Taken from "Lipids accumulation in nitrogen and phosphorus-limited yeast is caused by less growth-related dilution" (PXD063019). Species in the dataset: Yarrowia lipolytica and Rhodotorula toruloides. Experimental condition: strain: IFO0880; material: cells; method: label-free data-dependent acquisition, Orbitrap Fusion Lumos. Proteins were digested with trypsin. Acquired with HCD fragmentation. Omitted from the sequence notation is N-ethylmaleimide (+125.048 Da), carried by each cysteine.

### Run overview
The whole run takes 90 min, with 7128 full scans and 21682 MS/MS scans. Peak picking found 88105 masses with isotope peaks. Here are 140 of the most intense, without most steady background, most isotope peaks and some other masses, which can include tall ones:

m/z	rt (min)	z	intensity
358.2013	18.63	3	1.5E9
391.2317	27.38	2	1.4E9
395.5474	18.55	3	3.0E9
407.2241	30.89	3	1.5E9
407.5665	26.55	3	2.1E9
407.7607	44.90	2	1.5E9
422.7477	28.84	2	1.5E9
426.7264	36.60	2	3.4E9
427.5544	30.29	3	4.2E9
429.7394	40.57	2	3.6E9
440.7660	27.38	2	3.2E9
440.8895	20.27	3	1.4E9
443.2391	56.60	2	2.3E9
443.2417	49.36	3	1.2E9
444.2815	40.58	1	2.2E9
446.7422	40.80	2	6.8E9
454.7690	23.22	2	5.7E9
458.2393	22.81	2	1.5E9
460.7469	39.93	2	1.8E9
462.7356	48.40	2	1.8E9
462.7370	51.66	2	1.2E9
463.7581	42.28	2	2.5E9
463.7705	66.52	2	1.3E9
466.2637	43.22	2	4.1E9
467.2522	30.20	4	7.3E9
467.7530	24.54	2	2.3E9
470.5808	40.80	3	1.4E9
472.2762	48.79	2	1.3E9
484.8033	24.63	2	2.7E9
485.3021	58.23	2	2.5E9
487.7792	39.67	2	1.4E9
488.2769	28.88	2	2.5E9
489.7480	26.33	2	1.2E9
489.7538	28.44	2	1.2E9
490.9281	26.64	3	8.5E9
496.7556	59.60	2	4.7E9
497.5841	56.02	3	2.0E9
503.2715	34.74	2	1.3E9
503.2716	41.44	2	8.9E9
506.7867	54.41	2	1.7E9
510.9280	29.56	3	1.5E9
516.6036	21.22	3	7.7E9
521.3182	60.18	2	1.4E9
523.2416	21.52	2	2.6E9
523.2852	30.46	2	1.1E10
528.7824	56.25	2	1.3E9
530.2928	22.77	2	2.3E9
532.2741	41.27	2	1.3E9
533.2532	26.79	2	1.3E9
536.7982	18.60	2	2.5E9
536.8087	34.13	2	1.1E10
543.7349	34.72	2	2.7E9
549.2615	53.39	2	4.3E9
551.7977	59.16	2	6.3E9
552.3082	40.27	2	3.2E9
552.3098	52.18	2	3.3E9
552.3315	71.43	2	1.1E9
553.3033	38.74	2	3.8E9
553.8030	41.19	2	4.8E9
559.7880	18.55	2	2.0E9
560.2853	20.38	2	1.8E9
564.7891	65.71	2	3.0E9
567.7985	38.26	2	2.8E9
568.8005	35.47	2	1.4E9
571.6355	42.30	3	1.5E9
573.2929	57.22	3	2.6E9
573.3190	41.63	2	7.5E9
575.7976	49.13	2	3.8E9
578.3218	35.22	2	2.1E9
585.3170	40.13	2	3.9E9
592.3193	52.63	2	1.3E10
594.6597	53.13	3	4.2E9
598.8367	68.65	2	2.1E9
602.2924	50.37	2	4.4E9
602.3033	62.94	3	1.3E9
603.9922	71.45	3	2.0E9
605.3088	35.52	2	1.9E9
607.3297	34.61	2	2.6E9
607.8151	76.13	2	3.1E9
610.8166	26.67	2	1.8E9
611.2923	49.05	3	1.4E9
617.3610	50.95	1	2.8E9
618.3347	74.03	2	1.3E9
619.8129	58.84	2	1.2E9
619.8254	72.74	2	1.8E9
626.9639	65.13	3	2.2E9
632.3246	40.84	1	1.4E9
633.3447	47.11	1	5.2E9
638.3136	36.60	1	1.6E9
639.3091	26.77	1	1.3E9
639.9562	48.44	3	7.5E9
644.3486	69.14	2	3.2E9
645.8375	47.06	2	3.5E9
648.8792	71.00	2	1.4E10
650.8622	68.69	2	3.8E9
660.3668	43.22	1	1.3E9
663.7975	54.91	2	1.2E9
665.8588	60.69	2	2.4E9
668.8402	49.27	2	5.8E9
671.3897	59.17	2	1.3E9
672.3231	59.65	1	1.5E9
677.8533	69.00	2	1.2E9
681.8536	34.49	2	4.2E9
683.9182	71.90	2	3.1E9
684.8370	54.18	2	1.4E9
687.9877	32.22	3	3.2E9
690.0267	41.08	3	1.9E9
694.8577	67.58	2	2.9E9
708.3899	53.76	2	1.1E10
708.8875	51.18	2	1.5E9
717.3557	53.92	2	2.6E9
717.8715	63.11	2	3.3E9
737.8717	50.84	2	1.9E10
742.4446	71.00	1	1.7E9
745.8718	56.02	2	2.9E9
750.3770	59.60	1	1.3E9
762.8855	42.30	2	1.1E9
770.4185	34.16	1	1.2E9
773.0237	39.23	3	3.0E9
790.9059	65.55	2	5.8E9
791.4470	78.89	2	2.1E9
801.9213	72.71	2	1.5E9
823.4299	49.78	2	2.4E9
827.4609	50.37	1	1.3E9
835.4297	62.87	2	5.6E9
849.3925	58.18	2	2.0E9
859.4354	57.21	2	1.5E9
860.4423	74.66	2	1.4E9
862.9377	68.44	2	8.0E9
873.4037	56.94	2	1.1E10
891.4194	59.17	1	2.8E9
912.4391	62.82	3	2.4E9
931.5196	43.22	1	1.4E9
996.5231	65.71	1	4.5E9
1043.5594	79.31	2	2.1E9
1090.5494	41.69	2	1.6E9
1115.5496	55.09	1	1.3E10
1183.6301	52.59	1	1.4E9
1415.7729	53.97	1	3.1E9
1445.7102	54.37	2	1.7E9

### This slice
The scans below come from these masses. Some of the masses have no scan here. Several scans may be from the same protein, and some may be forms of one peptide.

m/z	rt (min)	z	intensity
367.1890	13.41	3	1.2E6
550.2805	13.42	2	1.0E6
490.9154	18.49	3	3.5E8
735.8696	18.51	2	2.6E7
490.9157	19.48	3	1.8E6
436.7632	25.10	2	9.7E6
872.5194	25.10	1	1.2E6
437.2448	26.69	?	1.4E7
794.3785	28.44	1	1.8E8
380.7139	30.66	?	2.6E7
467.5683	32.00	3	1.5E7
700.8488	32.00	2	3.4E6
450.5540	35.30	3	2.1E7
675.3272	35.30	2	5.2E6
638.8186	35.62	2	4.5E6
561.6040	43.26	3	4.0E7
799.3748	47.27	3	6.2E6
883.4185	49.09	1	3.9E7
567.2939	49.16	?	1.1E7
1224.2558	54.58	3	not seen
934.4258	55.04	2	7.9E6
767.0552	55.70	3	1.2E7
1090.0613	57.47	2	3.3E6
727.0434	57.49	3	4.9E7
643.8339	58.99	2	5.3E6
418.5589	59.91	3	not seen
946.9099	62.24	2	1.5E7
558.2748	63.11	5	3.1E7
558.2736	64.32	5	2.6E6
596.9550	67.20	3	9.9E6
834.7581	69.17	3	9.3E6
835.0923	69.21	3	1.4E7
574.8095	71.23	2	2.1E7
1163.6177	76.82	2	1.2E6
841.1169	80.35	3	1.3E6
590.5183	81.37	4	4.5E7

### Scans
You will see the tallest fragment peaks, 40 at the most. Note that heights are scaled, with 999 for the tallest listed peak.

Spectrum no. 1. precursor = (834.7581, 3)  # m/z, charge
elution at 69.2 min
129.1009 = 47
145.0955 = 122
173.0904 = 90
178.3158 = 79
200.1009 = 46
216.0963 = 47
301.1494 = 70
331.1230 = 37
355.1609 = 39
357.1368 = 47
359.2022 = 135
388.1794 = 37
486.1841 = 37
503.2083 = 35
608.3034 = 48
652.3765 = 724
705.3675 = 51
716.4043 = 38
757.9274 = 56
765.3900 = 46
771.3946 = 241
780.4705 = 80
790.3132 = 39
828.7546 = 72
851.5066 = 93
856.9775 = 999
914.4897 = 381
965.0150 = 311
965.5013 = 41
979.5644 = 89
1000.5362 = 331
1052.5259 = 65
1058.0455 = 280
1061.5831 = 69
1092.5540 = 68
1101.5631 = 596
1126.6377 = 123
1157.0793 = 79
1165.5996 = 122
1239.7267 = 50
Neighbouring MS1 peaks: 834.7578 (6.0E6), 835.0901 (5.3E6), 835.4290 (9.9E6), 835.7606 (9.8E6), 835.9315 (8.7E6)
Call: TAQSDATDPTFQLFQAKPPVPSR [99%]
Annotated peaks:
145.0955,a2
173.0904,b2
200.1009,AQ internal
216.0963,QS internal
301.1494,b3
331.1230,QSD internal
359.2022,y3
388.1794,b4
486.1841,b5-NH3
503.2083,b5
652.3765,y6
757.9274,y13++
780.4705,y7
790.3132,b8
828.7546,parent-H2O+++
851.5066,y8
856.9775,y15++
914.4897,y16++
965.0150,y17++
979.5644,y9
1000.5362,y18++
1058.0455,y19++
1092.5540,y20-H2O++
1101.5631,y20++
1126.6377,y10
1157.0793,y21-NH3++
1165.5996,y21++
1239.7267,y11

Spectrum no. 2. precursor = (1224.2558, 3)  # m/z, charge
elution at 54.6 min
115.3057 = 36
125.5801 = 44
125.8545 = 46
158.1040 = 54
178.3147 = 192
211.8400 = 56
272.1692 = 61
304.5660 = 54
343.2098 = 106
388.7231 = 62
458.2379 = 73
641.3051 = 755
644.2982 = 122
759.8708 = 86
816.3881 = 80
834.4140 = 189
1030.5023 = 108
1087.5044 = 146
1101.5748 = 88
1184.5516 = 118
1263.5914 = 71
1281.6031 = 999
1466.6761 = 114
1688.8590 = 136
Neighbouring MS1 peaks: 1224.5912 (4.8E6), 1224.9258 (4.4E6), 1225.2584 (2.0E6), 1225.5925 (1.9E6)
Call: HPPTNSSLPVASTSAAAVTGGETAGQPPGSEAVADDAPR [90%]
Annotated peaks:
272.1692,y2
343.2098,y3
458.2379,y4
641.3051,y13++
644.2982,y6
759.8708,b16++
816.3881,b8-H2O
834.4140,b8
1087.5044,y11
1101.5748,b11
1184.5516,y12
1263.5914,y13-H2O
1281.6031,y13
1466.6761,y15
1688.8590,b18

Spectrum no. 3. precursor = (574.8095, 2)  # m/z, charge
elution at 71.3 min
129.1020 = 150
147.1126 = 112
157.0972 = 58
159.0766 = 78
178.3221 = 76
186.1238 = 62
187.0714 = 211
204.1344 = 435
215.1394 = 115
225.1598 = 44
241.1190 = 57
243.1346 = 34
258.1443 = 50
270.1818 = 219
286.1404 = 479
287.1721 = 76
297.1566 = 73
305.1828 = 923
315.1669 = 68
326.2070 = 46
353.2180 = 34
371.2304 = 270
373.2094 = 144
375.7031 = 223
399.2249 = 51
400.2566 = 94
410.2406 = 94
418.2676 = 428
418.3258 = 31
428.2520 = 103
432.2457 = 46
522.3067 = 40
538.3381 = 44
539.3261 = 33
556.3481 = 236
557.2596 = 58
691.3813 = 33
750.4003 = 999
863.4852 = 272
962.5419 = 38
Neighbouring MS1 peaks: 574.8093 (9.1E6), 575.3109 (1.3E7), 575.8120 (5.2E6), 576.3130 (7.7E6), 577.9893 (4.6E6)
Call: DAVLPMYALR [90%]
Annotated peaks:
159.0766,a2
187.0714,b2
258.1443,a3
286.1404,b3
371.2304,a4
375.7031,y6++
399.2249,b4
432.2457,y7++
522.3067,y4
750.4003,y6
863.4852,y7
962.5419,y8

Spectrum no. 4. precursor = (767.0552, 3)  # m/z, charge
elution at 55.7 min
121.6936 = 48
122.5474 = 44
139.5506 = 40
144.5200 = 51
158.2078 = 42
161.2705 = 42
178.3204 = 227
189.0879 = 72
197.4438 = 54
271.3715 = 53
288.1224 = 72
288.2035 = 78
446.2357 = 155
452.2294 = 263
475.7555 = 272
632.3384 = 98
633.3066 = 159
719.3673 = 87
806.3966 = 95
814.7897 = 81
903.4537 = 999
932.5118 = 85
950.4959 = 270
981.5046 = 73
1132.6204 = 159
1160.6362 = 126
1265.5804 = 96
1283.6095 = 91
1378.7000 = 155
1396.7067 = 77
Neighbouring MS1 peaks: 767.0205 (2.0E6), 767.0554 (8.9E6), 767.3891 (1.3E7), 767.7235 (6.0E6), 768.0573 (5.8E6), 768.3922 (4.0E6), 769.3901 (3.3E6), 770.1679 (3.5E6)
Call: SESLINHLSSQSLPSSSVPSSR [90%]
Annotated peaks:
189.0879,a2
446.2357,y4
452.2294,y9++
632.3384,y6
633.3066,b12-H2O++
719.3673,y7
806.3966,y8
903.4537,y9
981.5046,b9
1283.6095,b12
1378.7000,b13-H2O
1396.7067,b13

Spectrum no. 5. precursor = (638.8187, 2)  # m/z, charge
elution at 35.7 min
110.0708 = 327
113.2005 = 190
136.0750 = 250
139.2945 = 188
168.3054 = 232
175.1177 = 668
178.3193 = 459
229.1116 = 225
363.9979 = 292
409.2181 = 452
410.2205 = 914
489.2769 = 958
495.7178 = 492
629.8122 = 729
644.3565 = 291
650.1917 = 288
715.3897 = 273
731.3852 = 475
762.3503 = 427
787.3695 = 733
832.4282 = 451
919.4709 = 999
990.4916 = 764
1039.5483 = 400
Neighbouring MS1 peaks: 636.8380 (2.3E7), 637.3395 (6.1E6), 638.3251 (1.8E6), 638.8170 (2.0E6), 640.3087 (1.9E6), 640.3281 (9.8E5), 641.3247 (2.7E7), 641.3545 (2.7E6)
Call: ASQASTSPLQMR [99%]
Annotated peaks:
175.1177,y1
629.8122,parent-H2O++
644.3565,y5
731.3852,y6
832.4282,y7
919.4709,y8
990.4916,y9

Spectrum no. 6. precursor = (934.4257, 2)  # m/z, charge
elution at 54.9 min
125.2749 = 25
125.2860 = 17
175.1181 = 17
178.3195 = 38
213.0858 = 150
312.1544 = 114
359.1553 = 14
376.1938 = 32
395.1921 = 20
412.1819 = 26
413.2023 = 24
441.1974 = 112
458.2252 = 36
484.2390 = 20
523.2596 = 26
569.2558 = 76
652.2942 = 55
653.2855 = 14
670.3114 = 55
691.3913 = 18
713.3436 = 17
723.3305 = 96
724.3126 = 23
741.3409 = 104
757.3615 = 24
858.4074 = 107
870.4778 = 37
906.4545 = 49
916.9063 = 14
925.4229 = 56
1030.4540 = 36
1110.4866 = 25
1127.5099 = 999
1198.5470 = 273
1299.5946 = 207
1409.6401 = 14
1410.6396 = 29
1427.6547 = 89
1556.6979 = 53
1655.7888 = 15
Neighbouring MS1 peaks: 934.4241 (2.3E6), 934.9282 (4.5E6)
Call: PDVEQTAPGDTSFFSNR [99%]
Annotated peaks:
175.1181,y1
213.0858,b2
312.1544,b3
359.1553,EQT internal
376.1938,y3
413.2023,a4
441.1974,b4
458.2252,VEQT internal
523.2596,y4
569.2558,b5
652.2942,b6-H2O
713.3436,a7
723.3305,b7-H2O
724.3126,b7-NH3
741.3409,b7
757.3615,y6
858.4074,y7
925.4229,parent-H2O++
1030.4540,y9
1110.4866,y10-NH3
1127.5099,y10
1198.5470,y11
1299.5946,y12
1409.6401,y13-H2O
1410.6396,y13-NH3
1427.6547,y13
1556.6979,y14

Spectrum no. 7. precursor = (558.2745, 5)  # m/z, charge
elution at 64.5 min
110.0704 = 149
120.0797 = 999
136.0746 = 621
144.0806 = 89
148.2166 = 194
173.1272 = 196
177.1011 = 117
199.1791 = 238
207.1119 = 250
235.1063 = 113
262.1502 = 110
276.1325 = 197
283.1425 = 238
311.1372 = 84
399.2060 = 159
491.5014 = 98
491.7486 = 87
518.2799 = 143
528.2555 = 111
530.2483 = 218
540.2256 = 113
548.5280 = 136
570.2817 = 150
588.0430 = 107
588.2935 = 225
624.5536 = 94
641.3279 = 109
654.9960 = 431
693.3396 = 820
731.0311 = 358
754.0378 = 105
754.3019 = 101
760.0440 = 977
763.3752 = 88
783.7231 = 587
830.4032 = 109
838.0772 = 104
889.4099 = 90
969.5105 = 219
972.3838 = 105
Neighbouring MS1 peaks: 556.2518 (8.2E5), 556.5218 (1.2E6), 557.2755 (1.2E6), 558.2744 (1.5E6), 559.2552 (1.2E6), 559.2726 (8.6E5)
Call: AGFYASIDFRPPTEEHGSALLEHSR [99%]
Annotated peaks:
110.0704,imm H
120.0797,imm F
136.0746,imm Y
207.1119,YA-CO internal
235.1063,YA internal
262.1502,y2
276.1325,b3
283.1425,FY-CO internal
311.1372,FY internal
399.2060,y3
528.2555,y4
641.3279,y5
654.9960,y17+++
693.3396,y18+++
731.0311,y19+++
754.0378,b21+++
760.0440,y20+++
783.7231,y21+++
830.4032,y15++
838.0772,y22+++
969.5105,y9

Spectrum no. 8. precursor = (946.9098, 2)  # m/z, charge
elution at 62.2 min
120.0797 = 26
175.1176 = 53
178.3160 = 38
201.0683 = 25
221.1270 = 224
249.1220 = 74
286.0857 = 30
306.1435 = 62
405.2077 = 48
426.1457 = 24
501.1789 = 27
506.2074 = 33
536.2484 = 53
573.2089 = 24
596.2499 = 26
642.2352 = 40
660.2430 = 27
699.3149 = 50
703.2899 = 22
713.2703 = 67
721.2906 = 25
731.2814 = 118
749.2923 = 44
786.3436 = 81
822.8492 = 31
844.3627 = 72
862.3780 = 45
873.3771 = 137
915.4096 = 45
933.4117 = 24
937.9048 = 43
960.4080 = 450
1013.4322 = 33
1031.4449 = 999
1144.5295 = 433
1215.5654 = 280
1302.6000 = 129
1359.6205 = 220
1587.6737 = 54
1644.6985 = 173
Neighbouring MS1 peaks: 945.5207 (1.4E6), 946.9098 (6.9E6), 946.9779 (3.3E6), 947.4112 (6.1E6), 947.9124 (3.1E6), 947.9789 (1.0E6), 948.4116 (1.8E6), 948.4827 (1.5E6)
Call: TFGCGSAIASSSYMTER [99%]
Annotated peaks:
120.0797,imm F
175.1176,y1
221.1270,a2
249.1220,b2
286.0857,GC internal
306.1435,b3
405.2077,y3
536.2484,y4
573.2089,b5-H2O
660.2430,b6-H2O
699.3149,y5
731.2814,b7-H2O
749.2923,b7
786.3436,y6
822.8492,y15++
844.3627,b8-H2O
862.3780,b8
873.3771,y7
915.4096,b9-H2O
933.4117,b9
937.9048,parent-H2O++
960.4080,y8
1013.4322,y9-H2O
1031.4449,y9
1144.5295,y10
1215.5654,y11
1302.6000,y12
1359.6205,y13
1587.6737,y14
1644.6985,y15

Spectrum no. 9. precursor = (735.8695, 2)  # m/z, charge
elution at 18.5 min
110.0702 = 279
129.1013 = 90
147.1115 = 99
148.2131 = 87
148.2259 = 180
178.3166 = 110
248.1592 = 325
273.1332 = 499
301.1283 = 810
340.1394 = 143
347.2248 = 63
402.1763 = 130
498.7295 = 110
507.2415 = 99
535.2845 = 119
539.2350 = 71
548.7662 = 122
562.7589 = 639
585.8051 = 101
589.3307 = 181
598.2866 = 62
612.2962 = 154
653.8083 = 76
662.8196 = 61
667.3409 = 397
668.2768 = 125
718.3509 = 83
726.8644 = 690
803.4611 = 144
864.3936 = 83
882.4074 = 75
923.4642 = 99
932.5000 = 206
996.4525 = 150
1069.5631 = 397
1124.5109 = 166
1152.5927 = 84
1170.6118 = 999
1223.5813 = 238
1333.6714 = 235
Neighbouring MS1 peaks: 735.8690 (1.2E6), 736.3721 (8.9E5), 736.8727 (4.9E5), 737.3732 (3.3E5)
Call: HYTHETINQVTK [99%]
Annotated peaks:
110.0702,imm H
129.1013,y1-H2O
147.1115,y1
248.1592,y2
273.1332,a2
301.1283,b2
347.2248,y3
402.1763,b3
498.7295,b8++
535.2845,y9++
539.2350,b4
562.7589,b9++
585.8051,y10++
589.3307,y5
612.2962,b10++
653.8083,b11-H2O++
662.8196,b11++
667.3409,y11++
668.2768,b5
726.8644,parent-H2O++
803.4611,y7
864.3936,b7-H2O
882.4074,b7
932.5000,y8
996.4525,b8
1069.5631,y9
1124.5109,b9
1152.5927,y10-H2O
1170.6118,y10
1223.5813,b10
1333.6714,y11

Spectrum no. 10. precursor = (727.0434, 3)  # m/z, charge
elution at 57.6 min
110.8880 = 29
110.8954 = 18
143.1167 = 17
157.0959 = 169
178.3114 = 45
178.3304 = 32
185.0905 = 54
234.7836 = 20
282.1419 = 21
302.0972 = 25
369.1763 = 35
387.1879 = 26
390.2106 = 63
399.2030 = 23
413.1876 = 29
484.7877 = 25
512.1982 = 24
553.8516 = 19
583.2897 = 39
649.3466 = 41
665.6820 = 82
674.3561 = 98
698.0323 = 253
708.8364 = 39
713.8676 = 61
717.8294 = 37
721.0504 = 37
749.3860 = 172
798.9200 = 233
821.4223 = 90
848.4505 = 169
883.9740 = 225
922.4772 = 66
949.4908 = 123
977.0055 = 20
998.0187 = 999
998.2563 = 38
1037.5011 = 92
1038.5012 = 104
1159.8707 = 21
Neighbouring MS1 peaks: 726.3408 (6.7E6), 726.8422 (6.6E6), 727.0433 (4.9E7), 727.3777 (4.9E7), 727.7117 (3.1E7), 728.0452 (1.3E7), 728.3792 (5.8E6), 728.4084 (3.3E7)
Call: SPPMAVVAEAEEPVSRPGSIR [90%]
Annotated peaks:
157.0959,a2
185.0905,b2
282.1419,b3
399.2030,PMAV internal
413.1876,b4
484.7877,y9++
583.2897,b6
649.3466,y12++
665.6820,y19+++
698.0323,y20+++
713.8676,y13++
749.3860,y14++
798.9200,y15++
848.4505,y16++
883.9740,y17++
949.4908,y18++
998.0187,y19++

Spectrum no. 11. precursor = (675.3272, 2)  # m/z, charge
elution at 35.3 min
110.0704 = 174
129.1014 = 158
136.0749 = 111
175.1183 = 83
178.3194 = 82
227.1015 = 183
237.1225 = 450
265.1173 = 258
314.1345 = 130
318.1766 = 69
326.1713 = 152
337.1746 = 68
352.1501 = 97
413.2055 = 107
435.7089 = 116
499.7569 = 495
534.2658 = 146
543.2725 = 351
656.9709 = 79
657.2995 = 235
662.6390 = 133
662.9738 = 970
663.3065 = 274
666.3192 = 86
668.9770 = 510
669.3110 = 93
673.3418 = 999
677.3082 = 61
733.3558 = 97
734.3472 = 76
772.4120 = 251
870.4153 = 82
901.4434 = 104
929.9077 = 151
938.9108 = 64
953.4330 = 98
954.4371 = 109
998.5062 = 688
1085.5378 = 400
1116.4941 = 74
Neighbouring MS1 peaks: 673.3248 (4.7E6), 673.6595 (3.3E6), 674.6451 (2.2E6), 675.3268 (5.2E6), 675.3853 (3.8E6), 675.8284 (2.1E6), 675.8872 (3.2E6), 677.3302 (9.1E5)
Call: TYSPEVPYTHR [99%]
Annotated peaks:
110.0704,imm H
136.0749,imm Y
175.1183,y1
227.1015,PE internal
237.1225,a2
265.1173,b2
314.1345,SPE internal
326.1713,PEV internal
337.1746,y5++
352.1501,b3
413.2055,SPEV internal
499.7569,y8++
534.2658,y9-H2O++
543.2725,y9++
666.3192,parent-H2O++
673.3418,y5
677.3082,b6
772.4120,y6
998.5062,y8
1085.5378,y9

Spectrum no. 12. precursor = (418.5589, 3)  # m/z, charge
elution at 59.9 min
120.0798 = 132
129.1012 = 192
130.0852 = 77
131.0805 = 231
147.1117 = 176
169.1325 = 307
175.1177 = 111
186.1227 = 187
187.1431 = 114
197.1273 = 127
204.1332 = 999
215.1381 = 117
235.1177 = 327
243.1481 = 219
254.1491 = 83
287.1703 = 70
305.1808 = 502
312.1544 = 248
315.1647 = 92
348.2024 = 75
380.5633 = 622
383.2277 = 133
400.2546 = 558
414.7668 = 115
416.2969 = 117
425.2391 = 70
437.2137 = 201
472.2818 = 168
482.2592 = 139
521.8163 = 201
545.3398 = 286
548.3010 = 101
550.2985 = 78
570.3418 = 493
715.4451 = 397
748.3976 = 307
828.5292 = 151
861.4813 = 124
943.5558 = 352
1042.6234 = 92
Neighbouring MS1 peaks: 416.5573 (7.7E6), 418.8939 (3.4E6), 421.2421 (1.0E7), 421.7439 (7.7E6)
Call: SAPHLPTLFDR [90%]
Annotated peaks:
120.0798,imm F
131.0805,a2
175.1177,y1
437.2137,y3
548.3010,y9++
550.2985,y4
748.3976,y6
861.4813,y7

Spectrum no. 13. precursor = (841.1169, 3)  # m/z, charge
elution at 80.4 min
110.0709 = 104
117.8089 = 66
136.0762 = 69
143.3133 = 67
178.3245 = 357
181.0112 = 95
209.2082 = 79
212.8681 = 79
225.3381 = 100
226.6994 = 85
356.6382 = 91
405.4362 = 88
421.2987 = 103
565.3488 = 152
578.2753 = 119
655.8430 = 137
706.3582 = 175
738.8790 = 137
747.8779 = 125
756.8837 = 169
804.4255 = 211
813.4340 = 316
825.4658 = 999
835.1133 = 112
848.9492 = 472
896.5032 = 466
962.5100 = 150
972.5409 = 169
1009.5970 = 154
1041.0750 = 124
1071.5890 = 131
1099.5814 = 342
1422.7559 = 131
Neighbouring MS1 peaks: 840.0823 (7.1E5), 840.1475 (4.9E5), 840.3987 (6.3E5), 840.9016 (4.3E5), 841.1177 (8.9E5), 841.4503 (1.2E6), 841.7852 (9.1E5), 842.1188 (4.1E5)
Call: CLVHITLGHPNTTLAPYPPPVR [90%]
Annotated peaks:
110.0709,imm H
136.0762,imm Y
565.3488,y5
578.2753,b4
655.8430,b11++
706.3582,b12++
747.8779,b13-H2O++
756.8837,b13++
804.4255,b14-H2O++
813.4340,b14++
825.4658,y7
835.1133,parent-H2O+++
848.9492,b15++
896.5032,y8
962.5100,b8
972.5409,y18++
1009.5970,y9
1041.0750,y19++
1071.5890,a9
1099.5814,b9
1422.7559,y13

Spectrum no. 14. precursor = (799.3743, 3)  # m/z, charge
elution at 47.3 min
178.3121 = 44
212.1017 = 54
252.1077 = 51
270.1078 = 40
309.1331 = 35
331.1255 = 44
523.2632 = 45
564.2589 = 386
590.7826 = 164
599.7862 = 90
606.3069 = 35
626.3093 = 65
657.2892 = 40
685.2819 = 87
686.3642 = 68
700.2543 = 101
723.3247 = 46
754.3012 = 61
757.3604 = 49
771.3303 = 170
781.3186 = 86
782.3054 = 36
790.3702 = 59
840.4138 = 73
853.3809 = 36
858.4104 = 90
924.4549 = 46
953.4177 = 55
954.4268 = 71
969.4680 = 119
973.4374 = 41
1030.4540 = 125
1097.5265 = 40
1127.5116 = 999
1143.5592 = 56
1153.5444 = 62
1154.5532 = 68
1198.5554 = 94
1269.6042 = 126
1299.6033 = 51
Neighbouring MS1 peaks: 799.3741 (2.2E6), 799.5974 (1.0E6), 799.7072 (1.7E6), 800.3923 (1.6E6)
Relative to scan 6, the neutral mass is about 528.26 Da heavier. The peaks in common include that scan's y4, y6, y7, y9, y10 and y12. Moved by the same mass: scan 6's b3 to 840.4138 (b9 here), b4 to 969.4680 (b10 here), b5 to 1097.5265 (b11 here), b7 to 1269.6042 (b13 here).
Call: GAQGSKPDVEQTAPGDTSFFSNR [90%]
Annotated peaks:
270.1078,PGD internal
523.2632,y4
564.2589,y10++
590.7826,b12-H2O++
599.7862,b12++
626.3093,b13-H2O++
757.3604,y6
840.4138,b9
858.4104,y7
969.4680,b10
973.4374,y8
1030.4540,y9
1097.5265,b11
1127.5116,y10
1198.5554,b12
1269.6042,b13
1299.6033,y12

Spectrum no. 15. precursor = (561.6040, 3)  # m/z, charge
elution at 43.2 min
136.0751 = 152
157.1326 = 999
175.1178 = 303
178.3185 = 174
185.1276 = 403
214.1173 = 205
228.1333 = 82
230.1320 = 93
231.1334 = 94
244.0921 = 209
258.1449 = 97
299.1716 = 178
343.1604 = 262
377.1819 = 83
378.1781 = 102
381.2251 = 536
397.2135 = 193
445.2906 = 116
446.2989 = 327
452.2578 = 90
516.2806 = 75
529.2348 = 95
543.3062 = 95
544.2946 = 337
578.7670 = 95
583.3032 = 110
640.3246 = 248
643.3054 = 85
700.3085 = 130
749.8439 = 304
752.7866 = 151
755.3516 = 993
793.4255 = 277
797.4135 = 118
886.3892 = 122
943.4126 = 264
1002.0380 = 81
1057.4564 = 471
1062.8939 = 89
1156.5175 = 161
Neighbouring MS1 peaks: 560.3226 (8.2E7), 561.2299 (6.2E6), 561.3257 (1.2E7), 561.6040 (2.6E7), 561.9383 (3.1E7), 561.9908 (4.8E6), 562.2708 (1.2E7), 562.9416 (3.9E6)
Call: AIVNEVNGMN(+0.98)GMAPHK [99%]
Annotated peaks:
157.1326,a2
185.1276,b2
214.1173,VN internal
244.0921,NE internal
343.1604,VNE internal
378.1781,y7++
381.2251,y3
452.2578,y4
529.2348,y10++
578.7670,y11++
583.3032,y5
640.3246,y6
700.3085,y13++
749.8439,y14++
755.3516,y7
797.4135,b8
886.3892,y8
943.4126,y9
1057.4564,y10
1156.5175,y11

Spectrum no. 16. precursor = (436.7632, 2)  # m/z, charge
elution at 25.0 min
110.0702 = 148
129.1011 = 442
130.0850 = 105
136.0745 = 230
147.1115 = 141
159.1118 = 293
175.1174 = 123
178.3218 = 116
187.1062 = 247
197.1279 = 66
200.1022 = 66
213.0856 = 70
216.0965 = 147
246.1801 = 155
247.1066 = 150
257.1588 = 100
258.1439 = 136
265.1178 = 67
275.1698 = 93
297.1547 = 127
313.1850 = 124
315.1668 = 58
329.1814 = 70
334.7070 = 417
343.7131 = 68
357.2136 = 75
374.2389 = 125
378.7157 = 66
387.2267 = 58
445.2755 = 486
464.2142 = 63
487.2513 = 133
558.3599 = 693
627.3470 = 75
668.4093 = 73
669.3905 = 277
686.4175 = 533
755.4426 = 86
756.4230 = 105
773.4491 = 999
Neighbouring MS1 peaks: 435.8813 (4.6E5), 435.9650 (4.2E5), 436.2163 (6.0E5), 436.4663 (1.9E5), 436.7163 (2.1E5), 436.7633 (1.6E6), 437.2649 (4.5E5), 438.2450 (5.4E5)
Call: VSQLAQVK [99%]
Annotated peaks:
129.1011,y1-H2O
130.0850,y1-NH3
147.1115,y1
159.1118,a2
187.1062,b2
200.1022,AQ internal
216.0965,SQ internal
246.1801,y2
297.1547,b3-H2O
313.1850,QLA internal
315.1668,b3
329.1814,SQL internal
343.7131,y6++
357.2136,y3-NH3
374.2389,y3
378.7157,y7-NH3++
387.2267,y7++
445.2755,y4
558.3599,y5
627.3470,b6
669.3905,y6-NH3
686.4175,y6
755.4426,y7-H2O
756.4230,y7-NH3
773.4491,y7

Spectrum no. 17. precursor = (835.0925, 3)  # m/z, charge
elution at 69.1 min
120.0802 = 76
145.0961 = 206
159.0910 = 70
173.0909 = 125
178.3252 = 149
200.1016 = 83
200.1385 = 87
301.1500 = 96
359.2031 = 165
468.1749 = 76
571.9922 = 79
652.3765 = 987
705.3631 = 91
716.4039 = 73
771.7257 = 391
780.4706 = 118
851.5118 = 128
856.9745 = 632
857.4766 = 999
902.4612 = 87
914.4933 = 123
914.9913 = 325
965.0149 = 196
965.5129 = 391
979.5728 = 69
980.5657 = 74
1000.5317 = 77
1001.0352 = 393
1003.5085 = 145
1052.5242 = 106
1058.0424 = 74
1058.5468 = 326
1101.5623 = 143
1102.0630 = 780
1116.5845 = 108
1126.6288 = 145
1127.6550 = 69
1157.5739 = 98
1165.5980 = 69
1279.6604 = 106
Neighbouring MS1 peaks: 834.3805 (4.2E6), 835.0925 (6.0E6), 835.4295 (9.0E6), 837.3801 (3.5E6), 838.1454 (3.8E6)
Call: TAQSDATDPTFQLFQAKPPVPSR via the M+1 peak [99%]
Annotated peaks:
120.0802,imm F
145.0961,a2
173.0909,b2
200.1016,AQ internal
200.1385,AK internal
301.1500,b3
359.2031,y3
652.3765,y6
780.4706,y7
851.5118,y8
856.9745,y15++
857.4766,y15++ isotope
914.4933,y16++
914.9913,y16++ isotope
965.0149,y17++
965.5129,y17++ isotope
979.5728,y9
1000.5317,y18++
1001.0352,y18++ isotope
1058.0424,y19++
1058.5468,y19++ isotope
1101.5623,y20++
1102.0630,y20++ isotope
1126.6288,y10
1165.5980,y21++

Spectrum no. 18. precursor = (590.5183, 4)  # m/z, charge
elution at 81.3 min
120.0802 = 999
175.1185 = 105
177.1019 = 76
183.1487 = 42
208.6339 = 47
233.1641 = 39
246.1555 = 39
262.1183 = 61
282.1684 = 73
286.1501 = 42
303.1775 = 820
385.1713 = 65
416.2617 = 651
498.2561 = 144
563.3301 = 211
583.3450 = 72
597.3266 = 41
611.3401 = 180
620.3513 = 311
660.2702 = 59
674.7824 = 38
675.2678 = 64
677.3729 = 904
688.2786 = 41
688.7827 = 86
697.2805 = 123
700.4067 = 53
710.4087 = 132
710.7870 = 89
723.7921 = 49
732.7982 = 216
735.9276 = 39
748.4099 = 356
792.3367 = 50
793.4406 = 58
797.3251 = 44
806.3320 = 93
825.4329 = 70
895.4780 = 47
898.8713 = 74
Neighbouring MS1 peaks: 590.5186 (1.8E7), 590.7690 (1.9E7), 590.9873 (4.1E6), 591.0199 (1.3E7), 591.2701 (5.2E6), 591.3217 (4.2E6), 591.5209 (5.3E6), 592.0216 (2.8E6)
Call: no peptide assigned

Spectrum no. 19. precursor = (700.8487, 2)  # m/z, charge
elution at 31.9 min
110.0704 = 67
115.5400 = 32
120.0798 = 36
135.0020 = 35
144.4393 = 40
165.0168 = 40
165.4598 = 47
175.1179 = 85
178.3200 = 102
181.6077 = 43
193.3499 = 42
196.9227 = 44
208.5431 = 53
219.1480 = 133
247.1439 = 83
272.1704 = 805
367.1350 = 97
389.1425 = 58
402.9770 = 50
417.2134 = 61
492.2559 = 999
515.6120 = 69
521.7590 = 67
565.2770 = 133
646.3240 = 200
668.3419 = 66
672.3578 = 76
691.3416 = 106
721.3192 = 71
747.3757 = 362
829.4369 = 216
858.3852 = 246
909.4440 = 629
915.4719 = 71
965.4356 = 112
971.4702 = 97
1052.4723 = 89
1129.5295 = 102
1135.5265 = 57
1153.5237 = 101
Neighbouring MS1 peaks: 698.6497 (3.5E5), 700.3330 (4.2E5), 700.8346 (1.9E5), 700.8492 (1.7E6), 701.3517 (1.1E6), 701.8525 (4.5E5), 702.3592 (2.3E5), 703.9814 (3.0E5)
Call: TGISALHNDPGYR [99%]
Annotated peaks:
110.0704,imm H
175.1179,y1
367.1350,HND internal
492.2559,y4
521.7590,y9++
565.2770,y10++
721.3192,y6
858.3852,y7
909.4440,b9
971.4702,y8
1129.5295,y10

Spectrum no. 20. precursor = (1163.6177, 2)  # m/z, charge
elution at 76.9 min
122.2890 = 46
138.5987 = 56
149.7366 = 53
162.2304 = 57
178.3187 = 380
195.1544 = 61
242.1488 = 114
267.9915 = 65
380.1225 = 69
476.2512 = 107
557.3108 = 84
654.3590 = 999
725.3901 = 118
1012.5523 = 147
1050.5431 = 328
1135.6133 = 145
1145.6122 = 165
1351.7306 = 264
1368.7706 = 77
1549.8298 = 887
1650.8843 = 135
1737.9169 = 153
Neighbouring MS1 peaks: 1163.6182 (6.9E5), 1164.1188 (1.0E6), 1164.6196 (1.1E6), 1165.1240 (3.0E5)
Call: LALQYSTPTPLESSLAPPVEGR [90%]
Annotated peaks:
476.2512,ALQY internal
557.3108,y5
654.3590,y6
725.3901,y7
1012.5523,y10
1351.7306,y13
1549.8298,y15
1650.8843,y16
1737.9169,y17

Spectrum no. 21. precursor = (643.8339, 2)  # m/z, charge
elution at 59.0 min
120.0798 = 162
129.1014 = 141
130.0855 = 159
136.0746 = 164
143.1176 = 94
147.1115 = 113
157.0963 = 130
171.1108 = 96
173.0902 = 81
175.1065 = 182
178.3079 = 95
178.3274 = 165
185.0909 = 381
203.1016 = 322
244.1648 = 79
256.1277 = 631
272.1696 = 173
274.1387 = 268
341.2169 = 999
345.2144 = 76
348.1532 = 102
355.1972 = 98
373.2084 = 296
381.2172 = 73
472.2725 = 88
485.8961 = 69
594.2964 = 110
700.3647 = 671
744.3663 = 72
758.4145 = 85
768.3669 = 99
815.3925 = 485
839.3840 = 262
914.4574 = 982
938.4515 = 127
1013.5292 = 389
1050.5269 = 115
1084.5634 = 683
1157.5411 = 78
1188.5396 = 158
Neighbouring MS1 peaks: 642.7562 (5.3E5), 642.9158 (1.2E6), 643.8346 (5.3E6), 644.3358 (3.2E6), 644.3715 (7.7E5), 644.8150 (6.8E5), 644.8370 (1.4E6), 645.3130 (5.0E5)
Call: TTAVVDPFDPPK [99%]
Annotated peaks:
120.0798,imm F
129.1014,y1-H2O
130.0855,y1-NH3
143.1176,AV-CO internal
147.1115,y1
171.1108,AV internal
173.0902,TA internal
175.1065,a2
185.0909,b2-H2O
203.1016,b2
244.1648,y2
256.1277,b3-H2O
274.1387,b3
341.2169,y3
345.2144,a4
355.1972,b4-H2O
373.2084,b4
472.2725,b5
700.3647,y6
815.3925,y7
914.4574,y8
1013.5292,y9
1084.5634,y10

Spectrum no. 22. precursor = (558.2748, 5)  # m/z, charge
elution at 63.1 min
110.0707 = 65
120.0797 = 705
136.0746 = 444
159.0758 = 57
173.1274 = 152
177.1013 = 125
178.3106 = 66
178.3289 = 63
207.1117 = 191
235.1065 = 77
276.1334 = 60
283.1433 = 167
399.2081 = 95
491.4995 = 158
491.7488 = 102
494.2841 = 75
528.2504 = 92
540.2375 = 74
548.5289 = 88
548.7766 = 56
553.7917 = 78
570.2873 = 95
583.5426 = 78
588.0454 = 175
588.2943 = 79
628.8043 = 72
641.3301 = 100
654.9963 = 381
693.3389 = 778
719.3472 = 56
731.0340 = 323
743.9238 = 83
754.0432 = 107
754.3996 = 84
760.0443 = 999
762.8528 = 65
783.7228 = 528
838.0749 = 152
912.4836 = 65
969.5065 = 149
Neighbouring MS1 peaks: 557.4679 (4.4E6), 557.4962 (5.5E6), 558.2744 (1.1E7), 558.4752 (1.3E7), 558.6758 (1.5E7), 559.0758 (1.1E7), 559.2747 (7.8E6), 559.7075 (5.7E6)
The same precursor as scan 7. Shared peaks include that scan's y5, y9, y17+++, y18+++, y19+++, y20+++, y21+++ and y22+++.
Call: AGFYASIDFRPPTEEHGSALLEHSR [99%]
Annotated peaks:
110.0707,imm H
120.0797,imm F
136.0746,imm Y
159.0758,AS internal
207.1117,YA-CO internal
235.1065,YA internal
276.1334,b3
399.2081,y3
528.2504,y4
553.7917,y10++
641.3301,y5
654.9963,y17+++
693.3389,y18+++
731.0340,y19+++
754.0432,b21+++
760.0443,y20+++
783.7228,y21+++
838.0749,y22+++
912.4836,y8
969.5065,y9

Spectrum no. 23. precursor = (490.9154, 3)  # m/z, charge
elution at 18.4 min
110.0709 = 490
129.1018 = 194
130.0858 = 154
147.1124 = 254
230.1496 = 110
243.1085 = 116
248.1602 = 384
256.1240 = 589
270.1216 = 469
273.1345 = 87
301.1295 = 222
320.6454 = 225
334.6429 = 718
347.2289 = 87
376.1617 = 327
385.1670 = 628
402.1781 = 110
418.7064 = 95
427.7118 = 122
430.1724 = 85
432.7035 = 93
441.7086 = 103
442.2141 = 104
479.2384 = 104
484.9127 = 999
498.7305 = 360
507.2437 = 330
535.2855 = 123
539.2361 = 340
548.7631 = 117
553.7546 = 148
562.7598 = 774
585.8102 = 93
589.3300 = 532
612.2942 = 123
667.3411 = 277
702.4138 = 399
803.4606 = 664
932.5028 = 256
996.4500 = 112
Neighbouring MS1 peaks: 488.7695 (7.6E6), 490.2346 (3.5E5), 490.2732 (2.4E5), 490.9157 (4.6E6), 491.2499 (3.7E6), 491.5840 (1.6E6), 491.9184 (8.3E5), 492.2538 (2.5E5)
The same neutral mass as scan 9, at another charge and at about the same time. The peaks in common include scan 9's y2, y3, y5, y7, y8, y9++, y10++ and y11++.
Call: HYTHETINQVTK [99%]
Annotated peaks:
110.0709,imm H
129.1018,y1-H2O
130.0858,y1-NH3
147.1124,y1
230.1496,y2-H2O
243.1085,NQ internal
248.1602,y2
270.1216,b4++
273.1345,a2
301.1295,b2
334.6429,b5++
347.2289,y3
376.1617,b6-H2O++
385.1670,b6++
402.1781,b3
432.7035,b7-H2O++
441.7086,b7++
442.2141,b7++ isotope
484.9127,parent-H2O+++
498.7305,b8++
535.2855,y9++
539.2361,b4
553.7546,b9-H2O++
562.7598,b9++
585.8102,y10++
589.3300,y5
612.2942,b10++
667.3411,y11++
702.4138,y6
803.4606,y7
932.5028,y8
996.4500,b8

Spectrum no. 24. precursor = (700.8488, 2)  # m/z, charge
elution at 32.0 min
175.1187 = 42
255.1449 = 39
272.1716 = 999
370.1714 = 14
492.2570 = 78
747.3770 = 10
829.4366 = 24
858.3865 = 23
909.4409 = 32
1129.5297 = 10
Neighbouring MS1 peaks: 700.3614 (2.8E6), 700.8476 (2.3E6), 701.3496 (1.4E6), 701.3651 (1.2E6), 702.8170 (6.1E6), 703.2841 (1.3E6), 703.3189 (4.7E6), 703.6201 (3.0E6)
The same precursor as scan 19 and at about the same time. The peaks in common include that scan's b9, y1, y4, y7 and y10.
Call: TGISALHNDPGYR [90%]
Annotated peaks:
175.1187,y1
492.2570,y4
858.3865,y7
909.4409,b9
1129.5297,y10

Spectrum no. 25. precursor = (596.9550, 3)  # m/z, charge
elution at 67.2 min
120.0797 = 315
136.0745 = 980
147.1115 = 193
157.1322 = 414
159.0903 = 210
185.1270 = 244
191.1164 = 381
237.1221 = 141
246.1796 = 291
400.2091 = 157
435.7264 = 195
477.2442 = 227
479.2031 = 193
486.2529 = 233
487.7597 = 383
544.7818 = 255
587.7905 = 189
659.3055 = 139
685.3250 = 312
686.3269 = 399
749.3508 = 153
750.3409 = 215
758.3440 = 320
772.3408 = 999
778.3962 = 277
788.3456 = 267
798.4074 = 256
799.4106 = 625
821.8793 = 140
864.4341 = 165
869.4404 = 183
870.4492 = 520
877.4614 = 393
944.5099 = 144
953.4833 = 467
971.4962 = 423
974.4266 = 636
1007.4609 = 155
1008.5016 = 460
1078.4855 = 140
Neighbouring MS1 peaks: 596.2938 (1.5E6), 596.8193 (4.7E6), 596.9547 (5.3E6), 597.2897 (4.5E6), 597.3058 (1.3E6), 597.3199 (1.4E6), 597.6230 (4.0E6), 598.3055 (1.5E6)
Call: no confident match

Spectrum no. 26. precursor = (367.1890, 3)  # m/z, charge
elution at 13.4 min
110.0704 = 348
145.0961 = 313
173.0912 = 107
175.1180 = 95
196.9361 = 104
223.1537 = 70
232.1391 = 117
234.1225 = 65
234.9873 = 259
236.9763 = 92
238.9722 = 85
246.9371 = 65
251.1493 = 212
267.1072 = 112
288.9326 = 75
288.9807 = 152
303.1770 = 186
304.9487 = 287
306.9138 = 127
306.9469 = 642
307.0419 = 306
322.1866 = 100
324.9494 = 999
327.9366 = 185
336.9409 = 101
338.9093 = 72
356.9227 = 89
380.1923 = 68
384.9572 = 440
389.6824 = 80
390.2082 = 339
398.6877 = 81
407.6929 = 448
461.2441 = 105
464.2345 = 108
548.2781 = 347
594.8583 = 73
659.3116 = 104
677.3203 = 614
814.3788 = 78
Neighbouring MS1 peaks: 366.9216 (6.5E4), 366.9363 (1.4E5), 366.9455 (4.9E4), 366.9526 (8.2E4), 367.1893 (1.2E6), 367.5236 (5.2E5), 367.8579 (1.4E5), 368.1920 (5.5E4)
Call: TALHESASAGR [99%]
Annotated peaks:
110.0704,imm H
145.0961,a2
173.0912,b2
175.1180,y1
223.1537,LH-CO internal
232.1391,y2
251.1493,LH internal
267.1072,HE internal
303.1770,y3
322.1866,ALH internal
380.1923,LHE internal
390.2082,y4
398.6877,y8-H2O++
407.6929,y8++
461.2441,y5
464.2345,y9++
548.2781,y6
659.3116,y7-H2O
677.3203,y7
814.3788,y8

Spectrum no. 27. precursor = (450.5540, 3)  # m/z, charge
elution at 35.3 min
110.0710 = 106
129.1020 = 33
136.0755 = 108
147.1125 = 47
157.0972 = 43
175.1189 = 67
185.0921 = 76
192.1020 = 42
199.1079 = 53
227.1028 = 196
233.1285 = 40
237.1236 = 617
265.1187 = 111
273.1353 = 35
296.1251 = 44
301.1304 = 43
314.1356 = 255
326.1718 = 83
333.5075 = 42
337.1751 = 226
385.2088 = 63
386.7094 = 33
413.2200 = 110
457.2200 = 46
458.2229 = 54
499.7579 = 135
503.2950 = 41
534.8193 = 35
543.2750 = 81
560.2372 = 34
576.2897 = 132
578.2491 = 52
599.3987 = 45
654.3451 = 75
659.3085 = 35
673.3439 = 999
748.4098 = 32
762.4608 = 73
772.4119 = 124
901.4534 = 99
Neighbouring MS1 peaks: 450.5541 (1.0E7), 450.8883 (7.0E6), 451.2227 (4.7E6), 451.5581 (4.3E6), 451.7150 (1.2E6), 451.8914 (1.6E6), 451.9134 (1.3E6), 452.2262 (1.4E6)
Same neutral mass as scan 11, in a different charge state and at about the same time. Shared peaks include that scan's b2, y1, y5, y5++, y6, y8++ and y9++.
Call: TYSPEVPYTHR [99%]
Annotated peaks:
110.0710,imm H
136.0755,imm Y
157.0972,SP-CO internal
175.1189,y1
185.0921,SP internal
199.1079,PE-CO internal
227.1028,PE internal
237.1236,a2
265.1187,b2
296.1251,SPE-H2O internal
314.1356,SPE internal
326.1718,PEV internal
333.5075,y8+++
337.1751,y5++
386.7094,y6++
499.7579,y8++
543.2750,y9++
560.2372,b5-H2O
576.2897,y4
578.2491,b5
659.3085,b6-H2O
673.3439,y5
772.4119,y6
901.4534,y7

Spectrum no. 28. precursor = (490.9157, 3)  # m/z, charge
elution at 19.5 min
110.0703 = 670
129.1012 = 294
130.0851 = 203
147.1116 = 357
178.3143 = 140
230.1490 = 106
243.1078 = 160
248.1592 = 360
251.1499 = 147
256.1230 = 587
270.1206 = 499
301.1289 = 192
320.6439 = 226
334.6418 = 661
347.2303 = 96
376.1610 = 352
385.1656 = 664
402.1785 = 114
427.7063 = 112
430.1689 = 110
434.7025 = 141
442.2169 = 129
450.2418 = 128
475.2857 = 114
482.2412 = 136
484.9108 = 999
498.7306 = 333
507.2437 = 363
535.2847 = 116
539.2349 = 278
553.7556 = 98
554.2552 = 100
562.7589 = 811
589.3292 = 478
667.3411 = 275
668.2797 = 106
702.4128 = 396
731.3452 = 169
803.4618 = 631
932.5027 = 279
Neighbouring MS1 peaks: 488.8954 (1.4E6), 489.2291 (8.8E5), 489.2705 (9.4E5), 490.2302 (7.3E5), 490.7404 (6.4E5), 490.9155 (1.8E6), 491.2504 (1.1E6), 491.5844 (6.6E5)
Same neutral mass as scan 9, at another charge. Shared peaks include that scan's y1, y2, y3, y5, y7, y8, y9++ and y11++.
Call: HYTHETINQVTK [99%]
Annotated peaks:
110.0703,imm H
129.1012,y1-H2O
130.0851,y1-NH3
147.1116,y1
230.1490,y2-H2O
243.1078,NQ internal
248.1592,y2
270.1206,b4++
301.1289,b2
334.6418,b5++
347.2303,y3
376.1610,b6-H2O++
385.1656,b6++
402.1785,b3
475.2857,y4
484.9108,parent-H2O+++
498.7306,b8++
535.2847,y9++
539.2349,b4
553.7556,b9-H2O++
554.2552,b9-H2O++ isotope
562.7589,b9++
589.3292,y5
667.3411,y11++
668.2797,b5
702.4128,y6
803.4618,y7
932.5027,y8

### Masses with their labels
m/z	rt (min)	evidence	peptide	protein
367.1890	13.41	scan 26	TALHESASAGR	Cyclin-dependent protein kinase inhibitor (A0A0K3CLC3)
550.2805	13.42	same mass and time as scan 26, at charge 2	TALHESASAGR	Cyclin-dependent protein kinase inhibitor (A0A0K3CLC3)
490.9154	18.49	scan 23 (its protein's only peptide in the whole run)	HYTHETINQVTK	BY PROTMAP: gi|472580659|gb|EMS18443.1| GABA permease [Rhodosporidium toruloides NP11] gi|647397146|emb|CDR39948.1| RHTO0S04e12420g1_1 [Rhodosporidium toruloides] (A0A0K3CIL5) (rests on one peptide)
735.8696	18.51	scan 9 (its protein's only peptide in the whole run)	HYTHETINQVTK	BY PROTMAP: gi|472580659|gb|EMS18443.1| GABA permease [Rhodosporidium toruloides NP11] gi|647397146|emb|CDR39948.1| RHTO0S04e12420g1_1 [Rhodosporidium toruloides] (A0A0K3CIL5) (rests on one peptide)
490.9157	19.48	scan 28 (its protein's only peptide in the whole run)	HYTHETINQVTK	BY PROTMAP: gi|472580659|gb|EMS18443.1| GABA permease [Rhodosporidium toruloides NP11] gi|647397146|emb|CDR39948.1| RHTO0S04e12420g1_1 [Rhodosporidium toruloides] (A0A0K3CIL5) (rests on one peptide)
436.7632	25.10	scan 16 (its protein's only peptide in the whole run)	VSQLAQVK	Multifunctional beta-oxidation protein (A0A511KQV6) (rests on one peptide)
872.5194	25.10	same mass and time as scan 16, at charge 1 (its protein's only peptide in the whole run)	VSQLAQVK	Multifunctional beta-oxidation protein (A0A511KQV6) (rests on one peptide)
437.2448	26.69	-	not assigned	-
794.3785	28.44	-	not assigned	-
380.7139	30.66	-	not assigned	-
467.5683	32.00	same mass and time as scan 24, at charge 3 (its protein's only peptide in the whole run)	TGISALHNDPGYR	BY PROTMAP: gi|647397629|emb|CDR40821.1| RHTO0S05e07624g1_1 [Rhodosporidium toruloides] (A0A0K3CMF0) (rests on one peptide)
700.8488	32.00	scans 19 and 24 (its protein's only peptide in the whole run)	TGISALHNDPGYR	BY PROTMAP: gi|647397629|emb|CDR40821.1| RHTO0S05e07624g1_1 [Rhodosporidium toruloides] (A0A0K3CMF0) (rests on one peptide)
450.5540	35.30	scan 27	TYSPEVPYTHR	Uncharacterized protein (A0A2S9ZYN1)
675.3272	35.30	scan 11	TYSPEVPYTHR	Uncharacterized protein (A0A2S9ZYN1)
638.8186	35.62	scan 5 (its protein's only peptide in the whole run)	ASQASTSPLQMR	Rab-GAP TBC domain-containing protein (A0A2T0A8Y4) (rests on one peptide)
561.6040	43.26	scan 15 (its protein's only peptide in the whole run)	AIVNEVNGMN(+0.98)GMAPHK	UDP-galactose transporter homolog 1 (A0A2T0A593) (rests on one peptide)
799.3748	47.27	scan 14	GAQGSKPDVEQTAPGDTSFFSNR	BY PROTMAP: gi|472588509|gb|EMS25981.1| DUF1690 domain protein [Rhodosporidium toruloides NP11] gi|647396301|emb|CDR38346.1| RHTO0S03e08504g1_1 [Rhodosporidium toruloides] (A0A0K3CBY5)
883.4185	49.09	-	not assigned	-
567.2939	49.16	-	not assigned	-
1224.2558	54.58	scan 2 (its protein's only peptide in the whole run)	HPPTNSSLPVASTSAAAVTGGETAGQPPGSEAVADDAPR	Proteophosphoglycan 5 (A0A0K3CRP8) (rests on one peptide)
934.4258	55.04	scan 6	PDVEQTAPGDTSFFSNR	BY PROTMAP: gi|472588509|gb|EMS25981.1| DUF1690 domain protein [Rhodosporidium toruloides NP11] gi|647396301|emb|CDR38346.1| RHTO0S03e08504g1_1 [Rhodosporidium toruloides] (A0A0K3CBY5)
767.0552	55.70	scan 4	SESLINHLSSQSLPSSSVPSSR	BY PROTMAP: gi|472588509|gb|EMS25981.1| DUF1690 domain protein [Rhodosporidium toruloides NP11] gi|647396301|emb|CDR38346.1| RHTO0S03e08504g1_1 [Rhodosporidium toruloides] (A0A0K3CBY5)
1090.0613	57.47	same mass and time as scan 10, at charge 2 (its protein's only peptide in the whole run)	SPPMAVVAEAEEPVSRPGSIR	BY PROTMAP: gi|342319914|gb|EGU11859.1| Membrane protein [Rhodotorula glutinis ATCC 204091] (A0A0K3CDC5) (rests on one peptide)
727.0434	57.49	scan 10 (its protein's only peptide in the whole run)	SPPMAVVAEAEEPVSRPGSIR	BY PROTMAP: gi|342319914|gb|EGU11859.1| Membrane protein [Rhodotorula glutinis ATCC 204091] (A0A0K3CDC5) (rests on one peptide)
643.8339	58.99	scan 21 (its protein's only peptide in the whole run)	TTAVVDPFDPPK	hydroxyacylglutathione hydrolase (A0A2T0ADD4) (rests on one peptide)
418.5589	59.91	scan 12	SAPHLPTLFDR	Cyclin-dependent protein kinase inhibitor (A0A0K3CLC3)
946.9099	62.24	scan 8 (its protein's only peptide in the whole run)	TFGCGSAIASSSYMTER	Iron-sulfur cluster assembly protein (A0A0K3CKI2) (rests on one peptide)
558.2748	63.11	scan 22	AGFYASIDFRPPTEEHGSALLEHSR	BY PROTMAP: gi|472587995|gb|EMS25491.1| mitochondrial ribosomal small-subunit protein Mrp51 [Rhodosporidium toruloides NP11] gi|647401502|emb|CDR47792.1| RHTO0S15e01926g1_1 [Rhodosporidium toruloides] (A0A0K3CHU2)
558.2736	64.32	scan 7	AGFYASIDFRPPTEEHGSALLEHSR	BY PROTMAP: gi|472587995|gb|EMS25491.1| mitochondrial ribosomal small-subunit protein Mrp51 [Rhodosporidium toruloides NP11] gi|647401502|emb|CDR47792.1| RHTO0S15e01926g1_1 [Rhodosporidium toruloides] (A0A0K3CHU2)
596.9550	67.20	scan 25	not assigned	-
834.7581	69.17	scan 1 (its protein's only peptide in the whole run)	TAQSDATDPTFQLFQAKPPVPSR	LIM domain-containing protein (A0A0K3CS04) (rests on one peptide)
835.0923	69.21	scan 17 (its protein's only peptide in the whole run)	TAQSDATDPTFQLFQAKPPVPSR via the M+1 peak	LIM domain-containing protein (A0A0K3CS04) (rests on one peptide)
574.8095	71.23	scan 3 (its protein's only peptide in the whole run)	DAVLPMYALR	Complex I intermediate-associated protein 30 (CIA30)-domain containing protein (A0A0K3CNG1) (rests on one peptide)
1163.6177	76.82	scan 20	LALQYSTPTPLESSLAPPVEGR	BY PROTMAP: gi|472587995|gb|EMS25491.1| mitochondrial ribosomal small-subunit protein Mrp51 [Rhodosporidium toruloides NP11] gi|647401502|emb|CDR47792.1| RHTO0S15e01926g1_1 [Rhodosporidium toruloides] (A0A0K3CHU2)
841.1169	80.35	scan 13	CLVHITLGHPNTTLAPYPPPVR	Cyclin-dependent protein kinase inhibitor (A0A0K3CLC3)
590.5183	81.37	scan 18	not assigned	-

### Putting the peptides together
- Scans 4, 6 and 14: 3 peptides of BY PROTMAP: gi|472588509|gb|EMS25981.1| DUF1690 domain protein [Rhodosporidium toruloides NP11] gi|647396301|emb|CDR38346.1| RHTO0S03e08504g1_1 [Rhodosporidium toruloides] (FGENESH: predicted gene_1.517, A0A0K3CBY5). These scans cover residues 2-24 and 31-52 of its 185 residues.
- Scans 7, 20 and 22: 2 peptides of BY PROTMAP: gi|472587995|gb|EMS25491.1| mitochondrial ribosomal small-subunit protein Mrp51 [Rhodosporidium toruloides NP11] gi|647401502|emb|CDR47792.1| RHTO0S15e01926g1_1 [Rhodosporidium toruloides] (FGENESH: predicted gene_7.453, A0A0K3CHU2). These scans cover residues 313-334 and 420-444 of its 593 residues.
- Scans 12, 13 and 26: 3 peptides of Cyclin-dependent protein kinase inhibitor (FGENESH: predicted gene_7.247, A0A0K3CLC3). These scans cover residues 277-287, 385-395 and 675-696 of its 1137 residues.